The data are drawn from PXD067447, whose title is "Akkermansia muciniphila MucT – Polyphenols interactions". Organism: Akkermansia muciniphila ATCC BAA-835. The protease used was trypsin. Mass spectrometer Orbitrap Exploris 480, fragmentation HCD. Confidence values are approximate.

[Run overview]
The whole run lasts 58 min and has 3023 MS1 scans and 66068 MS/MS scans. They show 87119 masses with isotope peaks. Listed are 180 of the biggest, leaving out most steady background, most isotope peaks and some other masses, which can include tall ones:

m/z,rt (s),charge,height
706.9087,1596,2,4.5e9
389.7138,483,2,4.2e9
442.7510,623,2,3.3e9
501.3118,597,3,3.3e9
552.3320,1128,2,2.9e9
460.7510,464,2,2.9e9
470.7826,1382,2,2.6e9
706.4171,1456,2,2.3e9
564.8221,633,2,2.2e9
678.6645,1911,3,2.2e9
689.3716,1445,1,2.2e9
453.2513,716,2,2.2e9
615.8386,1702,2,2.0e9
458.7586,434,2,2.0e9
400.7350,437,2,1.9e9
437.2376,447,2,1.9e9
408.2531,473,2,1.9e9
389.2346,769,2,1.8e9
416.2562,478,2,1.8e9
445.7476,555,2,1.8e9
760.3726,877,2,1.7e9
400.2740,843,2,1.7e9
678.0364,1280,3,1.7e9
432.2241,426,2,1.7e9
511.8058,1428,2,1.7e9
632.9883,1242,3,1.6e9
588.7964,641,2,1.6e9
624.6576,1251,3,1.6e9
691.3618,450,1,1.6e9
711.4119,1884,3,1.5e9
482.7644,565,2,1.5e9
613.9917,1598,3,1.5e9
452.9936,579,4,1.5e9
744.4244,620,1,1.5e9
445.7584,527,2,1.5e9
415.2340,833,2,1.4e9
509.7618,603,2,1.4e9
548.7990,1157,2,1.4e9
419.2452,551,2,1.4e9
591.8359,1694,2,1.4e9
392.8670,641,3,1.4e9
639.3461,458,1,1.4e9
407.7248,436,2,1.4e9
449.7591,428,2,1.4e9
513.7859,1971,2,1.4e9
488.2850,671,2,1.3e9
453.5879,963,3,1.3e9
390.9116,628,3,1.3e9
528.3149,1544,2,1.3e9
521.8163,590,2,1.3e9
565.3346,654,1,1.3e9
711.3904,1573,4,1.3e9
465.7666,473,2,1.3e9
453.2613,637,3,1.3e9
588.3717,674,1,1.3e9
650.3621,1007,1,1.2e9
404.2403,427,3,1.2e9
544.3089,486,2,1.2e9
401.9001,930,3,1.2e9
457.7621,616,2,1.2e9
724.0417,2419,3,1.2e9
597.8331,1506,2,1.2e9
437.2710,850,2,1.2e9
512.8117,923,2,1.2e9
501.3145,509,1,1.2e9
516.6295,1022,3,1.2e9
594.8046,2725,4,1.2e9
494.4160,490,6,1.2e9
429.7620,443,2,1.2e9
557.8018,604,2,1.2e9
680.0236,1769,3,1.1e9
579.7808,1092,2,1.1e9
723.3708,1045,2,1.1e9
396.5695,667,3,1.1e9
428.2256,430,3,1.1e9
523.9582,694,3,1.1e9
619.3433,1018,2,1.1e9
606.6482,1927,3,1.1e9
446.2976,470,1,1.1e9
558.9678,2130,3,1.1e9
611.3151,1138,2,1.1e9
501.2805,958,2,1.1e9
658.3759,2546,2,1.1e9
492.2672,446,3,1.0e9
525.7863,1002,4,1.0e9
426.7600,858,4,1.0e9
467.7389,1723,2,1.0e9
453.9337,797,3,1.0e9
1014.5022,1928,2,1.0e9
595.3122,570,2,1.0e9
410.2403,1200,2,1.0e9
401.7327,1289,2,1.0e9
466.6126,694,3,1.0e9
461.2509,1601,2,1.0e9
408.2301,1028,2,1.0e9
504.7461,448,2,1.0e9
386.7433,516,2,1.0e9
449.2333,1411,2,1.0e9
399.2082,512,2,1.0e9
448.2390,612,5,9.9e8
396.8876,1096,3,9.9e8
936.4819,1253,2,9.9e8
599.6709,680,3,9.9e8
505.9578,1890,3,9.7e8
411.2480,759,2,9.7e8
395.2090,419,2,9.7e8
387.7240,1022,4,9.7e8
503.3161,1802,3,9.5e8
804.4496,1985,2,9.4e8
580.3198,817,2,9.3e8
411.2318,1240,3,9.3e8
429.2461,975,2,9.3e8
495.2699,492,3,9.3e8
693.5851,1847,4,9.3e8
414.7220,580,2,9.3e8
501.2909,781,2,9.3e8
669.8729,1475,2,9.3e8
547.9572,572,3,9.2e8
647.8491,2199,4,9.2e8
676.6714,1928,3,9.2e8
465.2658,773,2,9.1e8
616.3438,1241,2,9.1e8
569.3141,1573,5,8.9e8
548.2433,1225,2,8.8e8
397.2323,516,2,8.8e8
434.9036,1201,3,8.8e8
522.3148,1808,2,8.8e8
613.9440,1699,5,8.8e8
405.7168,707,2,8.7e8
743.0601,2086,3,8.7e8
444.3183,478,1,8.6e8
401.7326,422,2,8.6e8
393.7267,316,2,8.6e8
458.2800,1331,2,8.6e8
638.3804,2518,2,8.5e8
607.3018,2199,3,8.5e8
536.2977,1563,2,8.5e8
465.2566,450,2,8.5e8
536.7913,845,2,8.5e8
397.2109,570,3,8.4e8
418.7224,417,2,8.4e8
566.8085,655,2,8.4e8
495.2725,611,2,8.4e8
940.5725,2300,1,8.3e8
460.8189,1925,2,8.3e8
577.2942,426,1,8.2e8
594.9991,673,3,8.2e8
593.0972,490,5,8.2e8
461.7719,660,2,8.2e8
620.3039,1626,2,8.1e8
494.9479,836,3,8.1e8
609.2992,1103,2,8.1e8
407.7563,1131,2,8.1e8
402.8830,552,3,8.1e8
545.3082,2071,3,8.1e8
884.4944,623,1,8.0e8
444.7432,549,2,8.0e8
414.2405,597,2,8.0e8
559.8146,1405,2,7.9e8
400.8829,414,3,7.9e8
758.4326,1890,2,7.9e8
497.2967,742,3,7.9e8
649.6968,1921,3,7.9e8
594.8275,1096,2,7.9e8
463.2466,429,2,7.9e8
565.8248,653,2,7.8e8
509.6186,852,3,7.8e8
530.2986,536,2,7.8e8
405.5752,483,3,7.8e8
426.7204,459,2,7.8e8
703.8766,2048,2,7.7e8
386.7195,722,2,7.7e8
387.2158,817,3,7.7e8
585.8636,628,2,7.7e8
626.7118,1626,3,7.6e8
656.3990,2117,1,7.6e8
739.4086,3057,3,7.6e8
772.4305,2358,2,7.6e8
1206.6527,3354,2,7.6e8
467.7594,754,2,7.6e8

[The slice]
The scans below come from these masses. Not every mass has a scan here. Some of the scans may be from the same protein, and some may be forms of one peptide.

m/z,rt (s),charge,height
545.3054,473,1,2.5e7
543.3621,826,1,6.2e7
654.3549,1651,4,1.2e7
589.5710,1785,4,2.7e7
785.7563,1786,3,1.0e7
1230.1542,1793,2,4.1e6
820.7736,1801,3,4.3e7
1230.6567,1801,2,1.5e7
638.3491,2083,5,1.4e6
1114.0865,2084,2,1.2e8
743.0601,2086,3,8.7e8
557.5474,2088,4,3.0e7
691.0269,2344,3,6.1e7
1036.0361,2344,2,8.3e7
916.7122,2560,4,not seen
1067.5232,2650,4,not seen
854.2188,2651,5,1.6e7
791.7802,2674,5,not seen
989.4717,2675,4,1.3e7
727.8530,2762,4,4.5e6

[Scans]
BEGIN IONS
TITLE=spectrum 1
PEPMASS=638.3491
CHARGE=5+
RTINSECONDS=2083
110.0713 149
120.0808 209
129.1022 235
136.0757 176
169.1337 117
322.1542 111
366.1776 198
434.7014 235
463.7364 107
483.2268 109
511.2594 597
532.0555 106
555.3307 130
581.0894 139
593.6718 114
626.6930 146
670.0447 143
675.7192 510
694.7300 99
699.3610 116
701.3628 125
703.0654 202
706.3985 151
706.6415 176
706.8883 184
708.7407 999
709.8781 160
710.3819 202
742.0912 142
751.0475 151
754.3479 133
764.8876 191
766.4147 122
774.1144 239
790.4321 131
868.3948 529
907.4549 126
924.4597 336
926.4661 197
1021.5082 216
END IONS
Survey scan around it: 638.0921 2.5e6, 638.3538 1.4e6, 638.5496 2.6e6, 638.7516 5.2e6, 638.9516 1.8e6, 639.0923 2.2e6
Shortlist:
1. DIHPQYNPVVFVDITTGRRFITRSTVR [0.90]
Ion assignments: y18+++ 708.7407; b7 868.3948; y17+++ 675.7192; y20+++ 774.1144; b7++ 434.7014; F immonium 120.0808; b3 366.1776; Y immonium 136.0757; H immonium 110.0713; y16+++ 626.6930; b6 754.3479; y14+++ 555.3307; y15+++ 593.6718; b8++ 483.2268

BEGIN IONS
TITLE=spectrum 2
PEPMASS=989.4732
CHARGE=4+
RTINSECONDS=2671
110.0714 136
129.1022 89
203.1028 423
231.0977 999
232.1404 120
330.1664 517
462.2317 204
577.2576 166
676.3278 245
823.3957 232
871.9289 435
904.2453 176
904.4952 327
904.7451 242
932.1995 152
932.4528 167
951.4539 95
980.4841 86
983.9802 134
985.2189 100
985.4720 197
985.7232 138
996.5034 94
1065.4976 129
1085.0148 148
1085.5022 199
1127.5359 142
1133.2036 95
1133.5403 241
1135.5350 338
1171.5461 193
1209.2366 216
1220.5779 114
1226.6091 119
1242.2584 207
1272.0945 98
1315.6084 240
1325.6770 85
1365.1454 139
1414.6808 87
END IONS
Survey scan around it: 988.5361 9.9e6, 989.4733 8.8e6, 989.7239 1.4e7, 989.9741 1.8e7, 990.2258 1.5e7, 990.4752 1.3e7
Shortlist:
1. TEVIDGVEHFVVSCGITSDSHPFFTGKNQFVDTEGR [0.99]
Ion assignments: b2 231.0977; b3 330.1664; y15++ 871.9289; a2 203.1028; y20++ 1135.5350; y6 676.3278; y31+++ 13C 1133.5403; y24++ 1315.6084; y7 823.3957; y33+++ 1209.2366; y34+++ 1242.2584; y4 462.2317; p-NH3++++ 13C 985.4720; y32+++ 1171.5461; y5 577.2576; y19++ 1085.0148; b10 1127.5359; y25++ 1365.1454; p-NH3++++ 13C2 985.7232; H immonium 110.0714; y17++ 983.9802; y9 1065.4976; y2 232.1404; b11 1226.6091; y22++ 1220.5779; p-NH3++++ 985.2189; y23++ 1272.0945; y31+++ 1133.2036; y8 951.4539; y26++ 1414.6808; b12 1325.6770

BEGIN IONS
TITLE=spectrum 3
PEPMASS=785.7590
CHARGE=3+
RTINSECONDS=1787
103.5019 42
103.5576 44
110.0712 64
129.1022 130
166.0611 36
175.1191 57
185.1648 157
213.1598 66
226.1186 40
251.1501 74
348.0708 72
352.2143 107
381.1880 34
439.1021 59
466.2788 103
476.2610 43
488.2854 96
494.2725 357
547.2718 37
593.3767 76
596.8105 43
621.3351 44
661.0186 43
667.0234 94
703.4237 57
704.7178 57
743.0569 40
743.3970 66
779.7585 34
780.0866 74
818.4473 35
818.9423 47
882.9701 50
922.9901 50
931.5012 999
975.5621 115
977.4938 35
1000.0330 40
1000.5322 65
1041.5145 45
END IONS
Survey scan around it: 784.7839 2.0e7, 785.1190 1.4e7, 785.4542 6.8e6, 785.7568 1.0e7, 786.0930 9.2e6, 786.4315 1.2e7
Shortlist:
1. KDIHPQYNPVVFVDITTGRR [0.90]
Ion assignments: y16++ 931.5012; b4 494.2725; y6++ 352.2143; a4 466.2788; y17+++ 667.0234; int(IH) 251.1501; p-NH3+++ 780.0866; y19+++ 13C 743.3970; y17++ 13C 1000.5322; H immonium 110.0712; y6 703.4237; y1 175.1191; y18+++ 704.7178; y15++ 882.9701; y16-NH3++ 922.9901; y14++ 818.9423; b10++ 596.8105; b4-H2O 476.2610; b2-H2O 226.1186; y17++ 1000.0330; y19+++ 743.0569; b9++ 547.2718; y7 818.4473; p-H2O+++ 779.7585

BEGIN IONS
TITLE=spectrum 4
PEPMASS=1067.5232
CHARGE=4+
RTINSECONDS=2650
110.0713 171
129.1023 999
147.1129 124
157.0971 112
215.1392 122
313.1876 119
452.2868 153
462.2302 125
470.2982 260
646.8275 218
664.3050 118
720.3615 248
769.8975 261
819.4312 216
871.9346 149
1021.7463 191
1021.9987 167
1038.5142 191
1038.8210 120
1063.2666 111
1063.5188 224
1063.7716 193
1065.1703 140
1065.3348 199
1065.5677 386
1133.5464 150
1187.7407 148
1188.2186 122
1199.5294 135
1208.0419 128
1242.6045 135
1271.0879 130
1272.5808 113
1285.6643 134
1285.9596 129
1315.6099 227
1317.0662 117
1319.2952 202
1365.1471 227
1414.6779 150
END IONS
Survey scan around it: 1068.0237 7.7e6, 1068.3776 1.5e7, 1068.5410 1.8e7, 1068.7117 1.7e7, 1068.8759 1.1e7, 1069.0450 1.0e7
Against scan 2, this peptide measures about 312.20 Da heavier. Recurring here: scan 2's y4, y15++, y24++, y25++ and y26++.
Shortlist:
1. SPKTEVIDGVEHFVVSCGITSDSHPFFTGKNQFVDTEGR [0.60]
Ion assignments: b14++ 769.8975; b13++ 720.3615; y25++ 1365.1471; y24++ 1315.6099; p-NH3++++ 13C 1063.5188; b12++ 646.8275; b15++ 819.4312; p-NH3++++ 13C2 1063.7716; H immonium 110.0713; y26++ 1414.6779; y15++ 871.9346; y4 462.2302; b3 313.1876; b3++ 157.0971; p-NH3++++ 1063.2666

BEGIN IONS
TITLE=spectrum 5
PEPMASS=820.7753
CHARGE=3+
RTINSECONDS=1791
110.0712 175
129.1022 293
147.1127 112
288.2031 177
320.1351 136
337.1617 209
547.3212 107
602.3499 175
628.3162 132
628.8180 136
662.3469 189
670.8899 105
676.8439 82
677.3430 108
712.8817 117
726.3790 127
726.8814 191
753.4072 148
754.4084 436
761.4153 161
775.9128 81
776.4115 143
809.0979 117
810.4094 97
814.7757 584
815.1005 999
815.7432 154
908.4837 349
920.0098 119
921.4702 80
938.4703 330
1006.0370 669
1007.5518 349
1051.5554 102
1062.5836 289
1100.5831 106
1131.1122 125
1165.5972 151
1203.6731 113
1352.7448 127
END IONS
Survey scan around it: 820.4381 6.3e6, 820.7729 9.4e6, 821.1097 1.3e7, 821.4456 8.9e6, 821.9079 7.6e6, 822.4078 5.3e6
Shortlist:
1. MKKDIHPQYNPVVFVDITTGR at M+2 [0.90]
Ion assignments: b6 13C 754.4084; y9 1007.5518; y8 908.4837; b12++ 13C 726.8814; y6 662.3469; H immonium 110.0712; y7 761.4153; b6 753.4072; b13++ 13C 776.4115; b10++ 13C 628.8180; b10++ 628.3162; b12++ 726.3790; y11 1203.6731; b11++ 13C 677.3430; y5 547.3212; b11++ 676.8439; b13++ 775.9128

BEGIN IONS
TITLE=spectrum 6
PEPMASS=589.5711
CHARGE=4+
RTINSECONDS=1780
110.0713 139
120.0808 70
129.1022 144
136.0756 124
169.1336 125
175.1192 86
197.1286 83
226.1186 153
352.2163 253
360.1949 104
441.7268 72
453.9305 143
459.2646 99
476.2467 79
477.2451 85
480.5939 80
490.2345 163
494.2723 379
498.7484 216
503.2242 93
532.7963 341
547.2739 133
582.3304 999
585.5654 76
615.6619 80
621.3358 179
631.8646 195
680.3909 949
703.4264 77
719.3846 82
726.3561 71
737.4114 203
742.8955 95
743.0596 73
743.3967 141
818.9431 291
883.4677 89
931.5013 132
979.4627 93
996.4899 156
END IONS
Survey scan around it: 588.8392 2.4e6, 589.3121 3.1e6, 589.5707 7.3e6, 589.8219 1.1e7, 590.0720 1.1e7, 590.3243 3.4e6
Same neutral mass as scan 3, at another charge and at about the same time. The peaks in common include scan 3's b4, b9++, y1, y6, y6++, y14++, y16++ and y19+++.
Shortlist:
1. KDIHPQYNPVVFVDITTGRR [0.99]
Ion assignments: y10++ 582.3304; y12++ 680.3909; b4 494.2723; y9++ 532.7963; y14++ 818.9431; y6++ 352.2163; b8++ 498.7484; y13++ 737.4114; y11++ 631.8646; y16+++ 621.3358; b8-NH3++ 490.2345; b8 996.4899; b2-H2O 226.1186; y12+++ 453.9305; y19+++ 13C 743.3967; H immonium 110.0713; b9++ 547.2739; y16++ 931.5013; int(PV-CO) 169.1336; Y immonium 136.0756; b6++ 360.1949; y8++ 459.2646; int(PQYN) 503.2242; b8-NH3 979.4627; b15++ 883.4677; y1 175.1192; b4-NH3 477.2451; int(PV) 197.1286; b6 719.3846; y6 703.4264; y19+++ 743.0596; b7++ 441.7268; F immonium 120.0808

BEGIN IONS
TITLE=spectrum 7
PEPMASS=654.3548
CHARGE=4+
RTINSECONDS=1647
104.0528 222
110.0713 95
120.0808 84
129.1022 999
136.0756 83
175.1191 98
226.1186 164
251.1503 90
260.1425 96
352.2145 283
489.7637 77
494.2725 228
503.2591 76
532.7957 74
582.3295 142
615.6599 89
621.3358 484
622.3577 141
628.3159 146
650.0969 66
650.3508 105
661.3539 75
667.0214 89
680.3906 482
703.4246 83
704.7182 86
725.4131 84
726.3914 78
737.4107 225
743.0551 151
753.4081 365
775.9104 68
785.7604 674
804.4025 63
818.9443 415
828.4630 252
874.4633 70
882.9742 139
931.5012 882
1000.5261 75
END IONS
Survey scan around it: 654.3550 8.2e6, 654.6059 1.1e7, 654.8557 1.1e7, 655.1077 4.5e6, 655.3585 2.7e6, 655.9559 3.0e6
Relative to scan 6, this peptide measures about 259.13 Da heavier. Shared peaks include scan 6's y6++, y9++, y10++, y12++, y13++, y14++, y16++ and y16+++. Shifted by that mass, divided by the ion's charge: that scan's b4 to 753.4081 (b6 here), b6++ to 489.7637 (b8++ here), b8++ to 628.3159 (b10++ here).
Shortlist:
1. MKKDIHPQYNPVVFVDITTGRR [0.99]
Ion assignments: y16++ 931.5012; y20+++ 785.7604; y16+++ 621.3358; y12++ 680.3906; y14++ 818.9443; b6 753.4081; y6++ 352.2145; y21+++ 828.4630; int(KDIH) 494.2725; y13++ 737.4107; M immonium 104.0528; int(PQ) 226.1186; b19+++ 743.0551; b10++ 628.3159; y10++ 582.3295; y15++ 882.9742; p-NH3++++ 13C 650.3508; y1 175.1191; b2 260.1425; H immonium 110.0713; int(IH) 251.1503; y17+++ 667.0214; y18+++ 704.7182; F immonium 120.0808; a6 725.4131; y6 703.4246; Y immonium 136.0756; b8++ 489.7637; y9++ 532.7957; y15-NH3++ 874.4633; b13++ 775.9104; p-NH3++++ 650.0969

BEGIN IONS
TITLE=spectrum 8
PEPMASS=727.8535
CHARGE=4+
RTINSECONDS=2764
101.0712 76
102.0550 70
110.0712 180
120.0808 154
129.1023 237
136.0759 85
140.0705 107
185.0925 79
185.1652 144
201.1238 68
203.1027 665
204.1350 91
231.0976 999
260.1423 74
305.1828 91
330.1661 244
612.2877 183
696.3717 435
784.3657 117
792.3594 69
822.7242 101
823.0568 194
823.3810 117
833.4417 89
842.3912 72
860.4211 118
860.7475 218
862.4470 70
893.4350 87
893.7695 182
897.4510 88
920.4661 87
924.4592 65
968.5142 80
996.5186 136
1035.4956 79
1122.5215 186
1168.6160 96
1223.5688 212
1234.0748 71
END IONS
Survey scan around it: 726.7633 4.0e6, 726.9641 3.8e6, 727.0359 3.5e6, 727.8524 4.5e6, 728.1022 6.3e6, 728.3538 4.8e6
Against scan 2, this peptide measures about 1046.48 Da lighter. Recurring here: that scan's b2 and b3. Moved by the same mass, divided by the ion's charge: that scan's y20++ to 612.2877 (y11++ here), y24++ to 792.3594 (y15++ here), y31+++ to 784.3657 (y22+++ here), y32+++ to 822.7242 (y23+++ here), y33+++ to 860.4211 (y24+++ here).
Shortlist:
1. TEVIDGVEHFVVSCGITSDSHPFFTGK [0.99]
Ion assignments: b2 231.0976; a2 203.1027; y6 696.3717; b3 330.1661; y1-H2O 129.1023; y11 1223.5688; y23+++ 13C 823.0568; y10 1122.5215; y11++ 612.2877; y25+++ 13C 893.7695; H immonium 110.0712; F immonium 120.0808; y24+++ 860.4211; y22+++ 784.3657; y23+++ 822.7242; y3 305.1828; y2 204.1350; y7 833.4417; y25+++ 893.4350; y8 920.4661; y9 1035.4956; E immonium 102.0550; y15++ 792.3594

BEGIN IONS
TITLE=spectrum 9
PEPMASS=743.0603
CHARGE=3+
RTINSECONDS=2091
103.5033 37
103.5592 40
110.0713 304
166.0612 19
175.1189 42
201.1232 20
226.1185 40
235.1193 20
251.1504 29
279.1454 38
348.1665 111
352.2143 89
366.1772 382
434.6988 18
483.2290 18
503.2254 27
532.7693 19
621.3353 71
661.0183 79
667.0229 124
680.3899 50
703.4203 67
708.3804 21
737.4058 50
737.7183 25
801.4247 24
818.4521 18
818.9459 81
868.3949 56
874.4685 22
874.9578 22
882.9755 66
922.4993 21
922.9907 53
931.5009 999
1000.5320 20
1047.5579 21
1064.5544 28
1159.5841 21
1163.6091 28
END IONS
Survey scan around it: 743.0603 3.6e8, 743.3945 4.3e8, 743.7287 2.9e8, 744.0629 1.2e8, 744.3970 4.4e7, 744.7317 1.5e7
Against scan 3, this peptide measures about 128.10 Da lighter. The peaks in common include that scan's y1, y6, y6++, y7, y14++, y15++, y16++ and y17+++. Shifted by that mass, divided by the ion's charge: that scan's b4 to 366.1772 (b3 here), b9++ to 483.2290 (b8++ here), b10++ to 532.7693 (b9++ here).
Shortlist:
1. DIHPQYNPVVFVDITTGRR [0.99]
Ion assignments: y16++ 931.5009; b3 366.1772; H immonium 110.0713; y17+++ 667.0229; b3-H2O 348.1665; y6++ 352.2143; y14++ 818.9459; y16+++ 621.3353; y6 703.4203; y15++ 882.9755; b7 868.3949; y16-NH3++ 922.9907; y12++ 680.3899; y13++ 737.4058; y1 175.1189; int(PQ) 226.1185; int(IH) 251.1504; int(PQYN) 503.2254; y7-NH3 801.4247; y15-NH3++ 874.4685; y9-NH3 1047.5579; y16-H2O++ 922.4993; a2 201.1232; int(HP) 235.1193; b9++ 532.7693; y7 818.4521; b8++ 483.2290; b7++ 434.6988

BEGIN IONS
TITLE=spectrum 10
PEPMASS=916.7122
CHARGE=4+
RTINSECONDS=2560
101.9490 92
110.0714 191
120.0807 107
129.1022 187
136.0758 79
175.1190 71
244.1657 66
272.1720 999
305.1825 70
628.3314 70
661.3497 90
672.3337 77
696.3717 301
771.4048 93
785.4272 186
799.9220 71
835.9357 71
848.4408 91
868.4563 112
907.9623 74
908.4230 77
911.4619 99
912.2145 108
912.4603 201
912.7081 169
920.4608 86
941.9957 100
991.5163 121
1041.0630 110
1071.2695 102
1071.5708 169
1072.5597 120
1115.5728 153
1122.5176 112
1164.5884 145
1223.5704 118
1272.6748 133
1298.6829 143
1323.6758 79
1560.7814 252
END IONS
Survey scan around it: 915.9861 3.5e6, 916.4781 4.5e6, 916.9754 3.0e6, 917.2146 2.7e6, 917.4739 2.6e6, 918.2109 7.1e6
Relative to scan 8, this peptide measures about 755.43 Da heavier. The peaks in common include scan 8's y3, y6, y8, y10 and y11.
Shortlist:
1. STVRSPKTEVIDGVEHFVVSCGITSDSHPFFTGK [0.90]
Ion assignments: y6 696.3717; p-NH3++++ 912.4603; H immonium 110.0714; y1-H2O 129.1022; p-NH3++++ 13C 912.7081; b22++ 1164.5884; b18++ 991.5163; y11 1223.5704; b16++ 868.4563; y10 1122.5176; b19++ 1041.0630; p-H2O++++ 912.2145; F immonium 120.0807; b17++ 941.9957; b18+++ 661.3497; y8 920.4608; b15++ 799.9220; y3 305.1825

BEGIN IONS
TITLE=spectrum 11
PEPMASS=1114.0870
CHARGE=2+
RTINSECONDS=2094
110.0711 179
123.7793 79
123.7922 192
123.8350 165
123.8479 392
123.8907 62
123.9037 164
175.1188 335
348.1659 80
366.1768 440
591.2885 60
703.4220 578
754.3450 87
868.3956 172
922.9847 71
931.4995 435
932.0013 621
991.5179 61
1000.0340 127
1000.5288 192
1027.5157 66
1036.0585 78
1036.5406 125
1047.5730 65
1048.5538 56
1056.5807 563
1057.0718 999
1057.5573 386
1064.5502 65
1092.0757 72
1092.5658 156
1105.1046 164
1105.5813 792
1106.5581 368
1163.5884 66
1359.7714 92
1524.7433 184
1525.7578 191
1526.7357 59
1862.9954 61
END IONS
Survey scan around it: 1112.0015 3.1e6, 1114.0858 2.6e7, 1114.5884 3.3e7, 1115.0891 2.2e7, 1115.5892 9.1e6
The same neutral mass as scan 9, in a different charge state and at about the same time. The peaks in common include scan 9's b3, b7, y1, y6 and y16++.
Shortlist:
1. DIHPQYNPVVFVDITTGRR [0.99]
Ion assignments: p-NH3++ 1105.5813; y16++ 13C 932.0013; y6 703.4220; y18++ 1056.5807; b3 366.1768; y16++ 931.4995; y1 175.1188; y17++ 13C 1000.5288; b13 13C 1525.7578; b13 1524.7433; H immonium 110.0711; b7 868.3956; y17++ 1000.0340; y12 1359.7714; b6 754.3450; b3-H2O 348.1659; y16-NH3++ 922.9847; b10 1163.5884; y17-NH3++ 991.5179; b5 591.2885

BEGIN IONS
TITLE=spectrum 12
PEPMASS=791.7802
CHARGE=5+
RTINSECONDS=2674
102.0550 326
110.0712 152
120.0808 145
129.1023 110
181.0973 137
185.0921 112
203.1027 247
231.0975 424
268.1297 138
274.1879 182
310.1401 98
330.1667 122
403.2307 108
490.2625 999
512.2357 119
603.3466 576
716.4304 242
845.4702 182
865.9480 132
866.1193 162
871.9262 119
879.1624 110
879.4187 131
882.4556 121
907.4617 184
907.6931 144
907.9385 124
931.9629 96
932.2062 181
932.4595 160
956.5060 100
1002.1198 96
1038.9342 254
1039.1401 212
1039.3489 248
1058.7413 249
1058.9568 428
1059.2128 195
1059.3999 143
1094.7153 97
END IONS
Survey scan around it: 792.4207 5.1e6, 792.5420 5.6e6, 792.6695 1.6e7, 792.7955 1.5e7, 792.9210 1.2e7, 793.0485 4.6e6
The same neutral mass as scan 2, at another charge and at about the same time. Shared peaks include that scan's b2, b3 and y15++.
Shortlist:
1. TEVIDGVEHFVVSCGITSDSHPFFTGKNQFVDTEGR [0.60]
Ion assignments: b2 231.0975; E immonium 102.0550; a2 203.1027; y16-NH3++ 13C 932.4595; H immonium 110.0712; F immonium 120.0808; y3++ 181.0973; b3 330.1667; y15++ 871.9262; y16-NH3++ 931.9629

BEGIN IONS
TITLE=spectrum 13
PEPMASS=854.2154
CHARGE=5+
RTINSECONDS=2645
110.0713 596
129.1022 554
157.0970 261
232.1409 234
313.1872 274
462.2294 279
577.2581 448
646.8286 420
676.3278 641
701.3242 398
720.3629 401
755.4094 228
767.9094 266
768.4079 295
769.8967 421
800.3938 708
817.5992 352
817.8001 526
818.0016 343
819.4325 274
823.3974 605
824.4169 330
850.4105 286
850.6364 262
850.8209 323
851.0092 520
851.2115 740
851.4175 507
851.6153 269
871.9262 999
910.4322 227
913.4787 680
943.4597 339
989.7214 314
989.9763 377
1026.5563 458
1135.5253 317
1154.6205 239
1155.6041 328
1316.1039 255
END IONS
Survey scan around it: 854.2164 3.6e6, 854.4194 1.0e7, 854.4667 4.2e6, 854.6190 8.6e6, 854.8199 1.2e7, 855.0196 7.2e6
Relative to scan 2, the neutral mass is about 312.18 Da heavier. The peaks in common include scan 2's y2, y4, y5, y6, y7, y15++ and y20++.
Shortlist:
1. SPKTEVIDGVEHFVVSCGITSDSHPFFTGKNQFVDTEGR [0.90]
Ion assignments: y15++ 871.9262; y6 676.3278; y7 823.3974; H immonium 110.0713; b10 1026.5563; y5 577.2581; b14++ 769.8967; b12++ 646.8286; b13++ 720.3629; y26+++ 943.4597; b11 1155.6041; p-NH3^5 850.8209; y20++ 1135.5253; y4 462.2294; b3 313.1872; b15++ 819.4325; b3++ 157.0970; y2 232.1409; y25+++ 910.4322
Looks chimeric with: VPSKEEIAPIVNEQLIVEFYSR (3+, m/z 854.13): y5 701.3242; y6 800.3938; y7 913.4787; y9 1154.6205

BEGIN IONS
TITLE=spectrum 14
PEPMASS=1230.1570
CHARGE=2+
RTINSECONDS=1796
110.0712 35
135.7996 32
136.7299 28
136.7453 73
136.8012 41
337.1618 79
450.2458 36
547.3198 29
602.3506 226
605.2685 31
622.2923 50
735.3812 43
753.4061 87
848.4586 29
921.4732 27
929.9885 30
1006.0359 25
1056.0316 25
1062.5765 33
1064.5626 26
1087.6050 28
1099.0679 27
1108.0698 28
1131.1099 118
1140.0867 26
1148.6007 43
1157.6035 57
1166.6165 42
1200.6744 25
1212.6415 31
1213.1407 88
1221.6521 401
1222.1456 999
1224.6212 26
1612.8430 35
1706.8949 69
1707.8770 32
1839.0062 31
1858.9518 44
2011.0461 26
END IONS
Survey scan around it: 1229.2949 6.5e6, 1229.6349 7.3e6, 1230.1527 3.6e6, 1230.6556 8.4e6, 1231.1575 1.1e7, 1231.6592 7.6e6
Shortlist:
1. MKKDIHPQYNPVVFVDITTGR at M+1 [0.30]
Ion assignments: y11++ 602.3506; b6 753.4061; H immonium 110.0712; y5 547.3198

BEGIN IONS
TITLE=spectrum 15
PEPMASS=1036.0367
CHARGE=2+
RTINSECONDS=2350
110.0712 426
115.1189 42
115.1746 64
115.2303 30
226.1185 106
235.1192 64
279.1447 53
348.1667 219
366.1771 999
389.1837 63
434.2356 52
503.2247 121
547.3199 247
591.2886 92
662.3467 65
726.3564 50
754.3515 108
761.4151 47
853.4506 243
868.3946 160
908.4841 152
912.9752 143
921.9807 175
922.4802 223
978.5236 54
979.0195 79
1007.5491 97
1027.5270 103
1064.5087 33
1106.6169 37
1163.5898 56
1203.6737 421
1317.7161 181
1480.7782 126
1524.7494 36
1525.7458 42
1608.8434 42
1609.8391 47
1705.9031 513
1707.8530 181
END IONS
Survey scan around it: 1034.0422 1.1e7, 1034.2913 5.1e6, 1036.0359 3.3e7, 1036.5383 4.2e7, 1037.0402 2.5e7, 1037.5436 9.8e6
Against scan 9, this peptide measures about 156.10 Da lighter. Recurring here: that scan's b3 and b7. Moved by the same mass, divided by the ion's charge: scan 9's y6 to 547.3199 (y5 here), y7 to 662.3467 (y6 here), y16++ to 853.4506 (y15++ here).
Shortlist:
1. DIHPQYNPVVFVDITTGR [0.99]
Ion assignments: b3 366.1771; y15 1705.9031; H immonium 110.0712; y11 1203.6737; y5 547.3199; y15++ 853.4506; y16++ 13C 922.4802; b3-H2O 348.1667; y12 1317.7161; y16++ 921.9807; b7 868.3946; y8 908.4841; y16-H2O++ 912.9752; y13 1480.7782; int(PQYN) 503.2247; b6 754.3515; int(PQ) 226.1185; p-NH3++ 1027.5270; y9 1007.5491; b5 591.2886; y17++ 13C 979.0195; y6 662.3467; int(HP) 235.1192; int(PQY) 389.1837; b10 1163.5898; y17++ 978.5236; y4 434.2356; a6 726.3564; y7 761.4151; y14 13C 1609.8391; b13 13C 1525.7458; y14 1608.8434; y10 1106.6169; b13 1524.7494; b9 1064.5087

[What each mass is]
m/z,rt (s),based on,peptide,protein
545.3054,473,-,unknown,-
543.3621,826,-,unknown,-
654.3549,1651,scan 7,MKKDIHPQYNPVVFVDITTGRR,50S ribosomal protein L31 (B2UKX9)
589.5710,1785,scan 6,KDIHPQYNPVVFVDITTGRR,50S ribosomal protein L31 (B2UKX9)
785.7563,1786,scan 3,KDIHPQYNPVVFVDITTGRR,50S ribosomal protein L31 (B2UKX9)
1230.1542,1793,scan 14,MKKDIHPQYNPVVFVDITTGR at M+1 (only a guess),"50S ribosomal protein L31 (B2UKX9), if the peptide is right"
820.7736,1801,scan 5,MKKDIHPQYNPVVFVDITTGR at M+2,50S ribosomal protein L31 (B2UKX9)
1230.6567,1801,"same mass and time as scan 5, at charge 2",MKKDIHPQYNPVVFVDITTGR at M+2,50S ribosomal protein L31 (B2UKX9)
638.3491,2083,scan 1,DIHPQYNPVVFVDITTGRRFITRSTVR,50S ribosomal protein L31 (B2UKX9)
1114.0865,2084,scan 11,DIHPQYNPVVFVDITTGRR,50S ribosomal protein L31 (B2UKX9)
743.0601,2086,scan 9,DIHPQYNPVVFVDITTGRR,50S ribosomal protein L31 (B2UKX9)
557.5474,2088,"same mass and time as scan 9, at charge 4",DIHPQYNPVVFVDITTGRR,50S ribosomal protein L31 (B2UKX9)
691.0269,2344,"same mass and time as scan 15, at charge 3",DIHPQYNPVVFVDITTGR,50S ribosomal protein L31 (B2UKX9)
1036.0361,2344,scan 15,DIHPQYNPVVFVDITTGR,50S ribosomal protein L31 (B2UKX9)
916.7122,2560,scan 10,STVRSPKTEVIDGVEHFVVSCGITSDSHPFFTGK,50S ribosomal protein L31 (B2UKX9)
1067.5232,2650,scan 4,SPKTEVIDGVEHFVVSCGITSDSHPFFTGKNQFVDTEGR (uncertain),"50S ribosomal protein L31 (B2UKX9), if the peptide is right"
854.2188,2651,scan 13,SPKTEVIDGVEHFVVSCGITSDSHPFFTGKNQFVDTEGR,50S ribosomal protein L31 (B2UKX9)
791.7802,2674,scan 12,TEVIDGVEHFVVSCGITSDSHPFFTGKNQFVDTEGR (uncertain),"50S ribosomal protein L31 (B2UKX9), if the peptide is right"
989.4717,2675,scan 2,TEVIDGVEHFVVSCGITSDSHPFFTGKNQFVDTEGR,50S ribosomal protein L31 (B2UKX9)
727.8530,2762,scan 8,TEVIDGVEHFVVSCGITSDSHPFFTGK,50S ribosomal protein L31 (B2UKX9)

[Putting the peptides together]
- Scans 1, 2, 3, 5, 6, 7, 8, 9, 10, 11, 13 and 15: 10 peptides of 50S ribosomal protein L31 (Amuc_1430, B2UKX9). These scans cover residues 19-87 of its 109 residues. Scans 4, 12 and 14 may belong here too.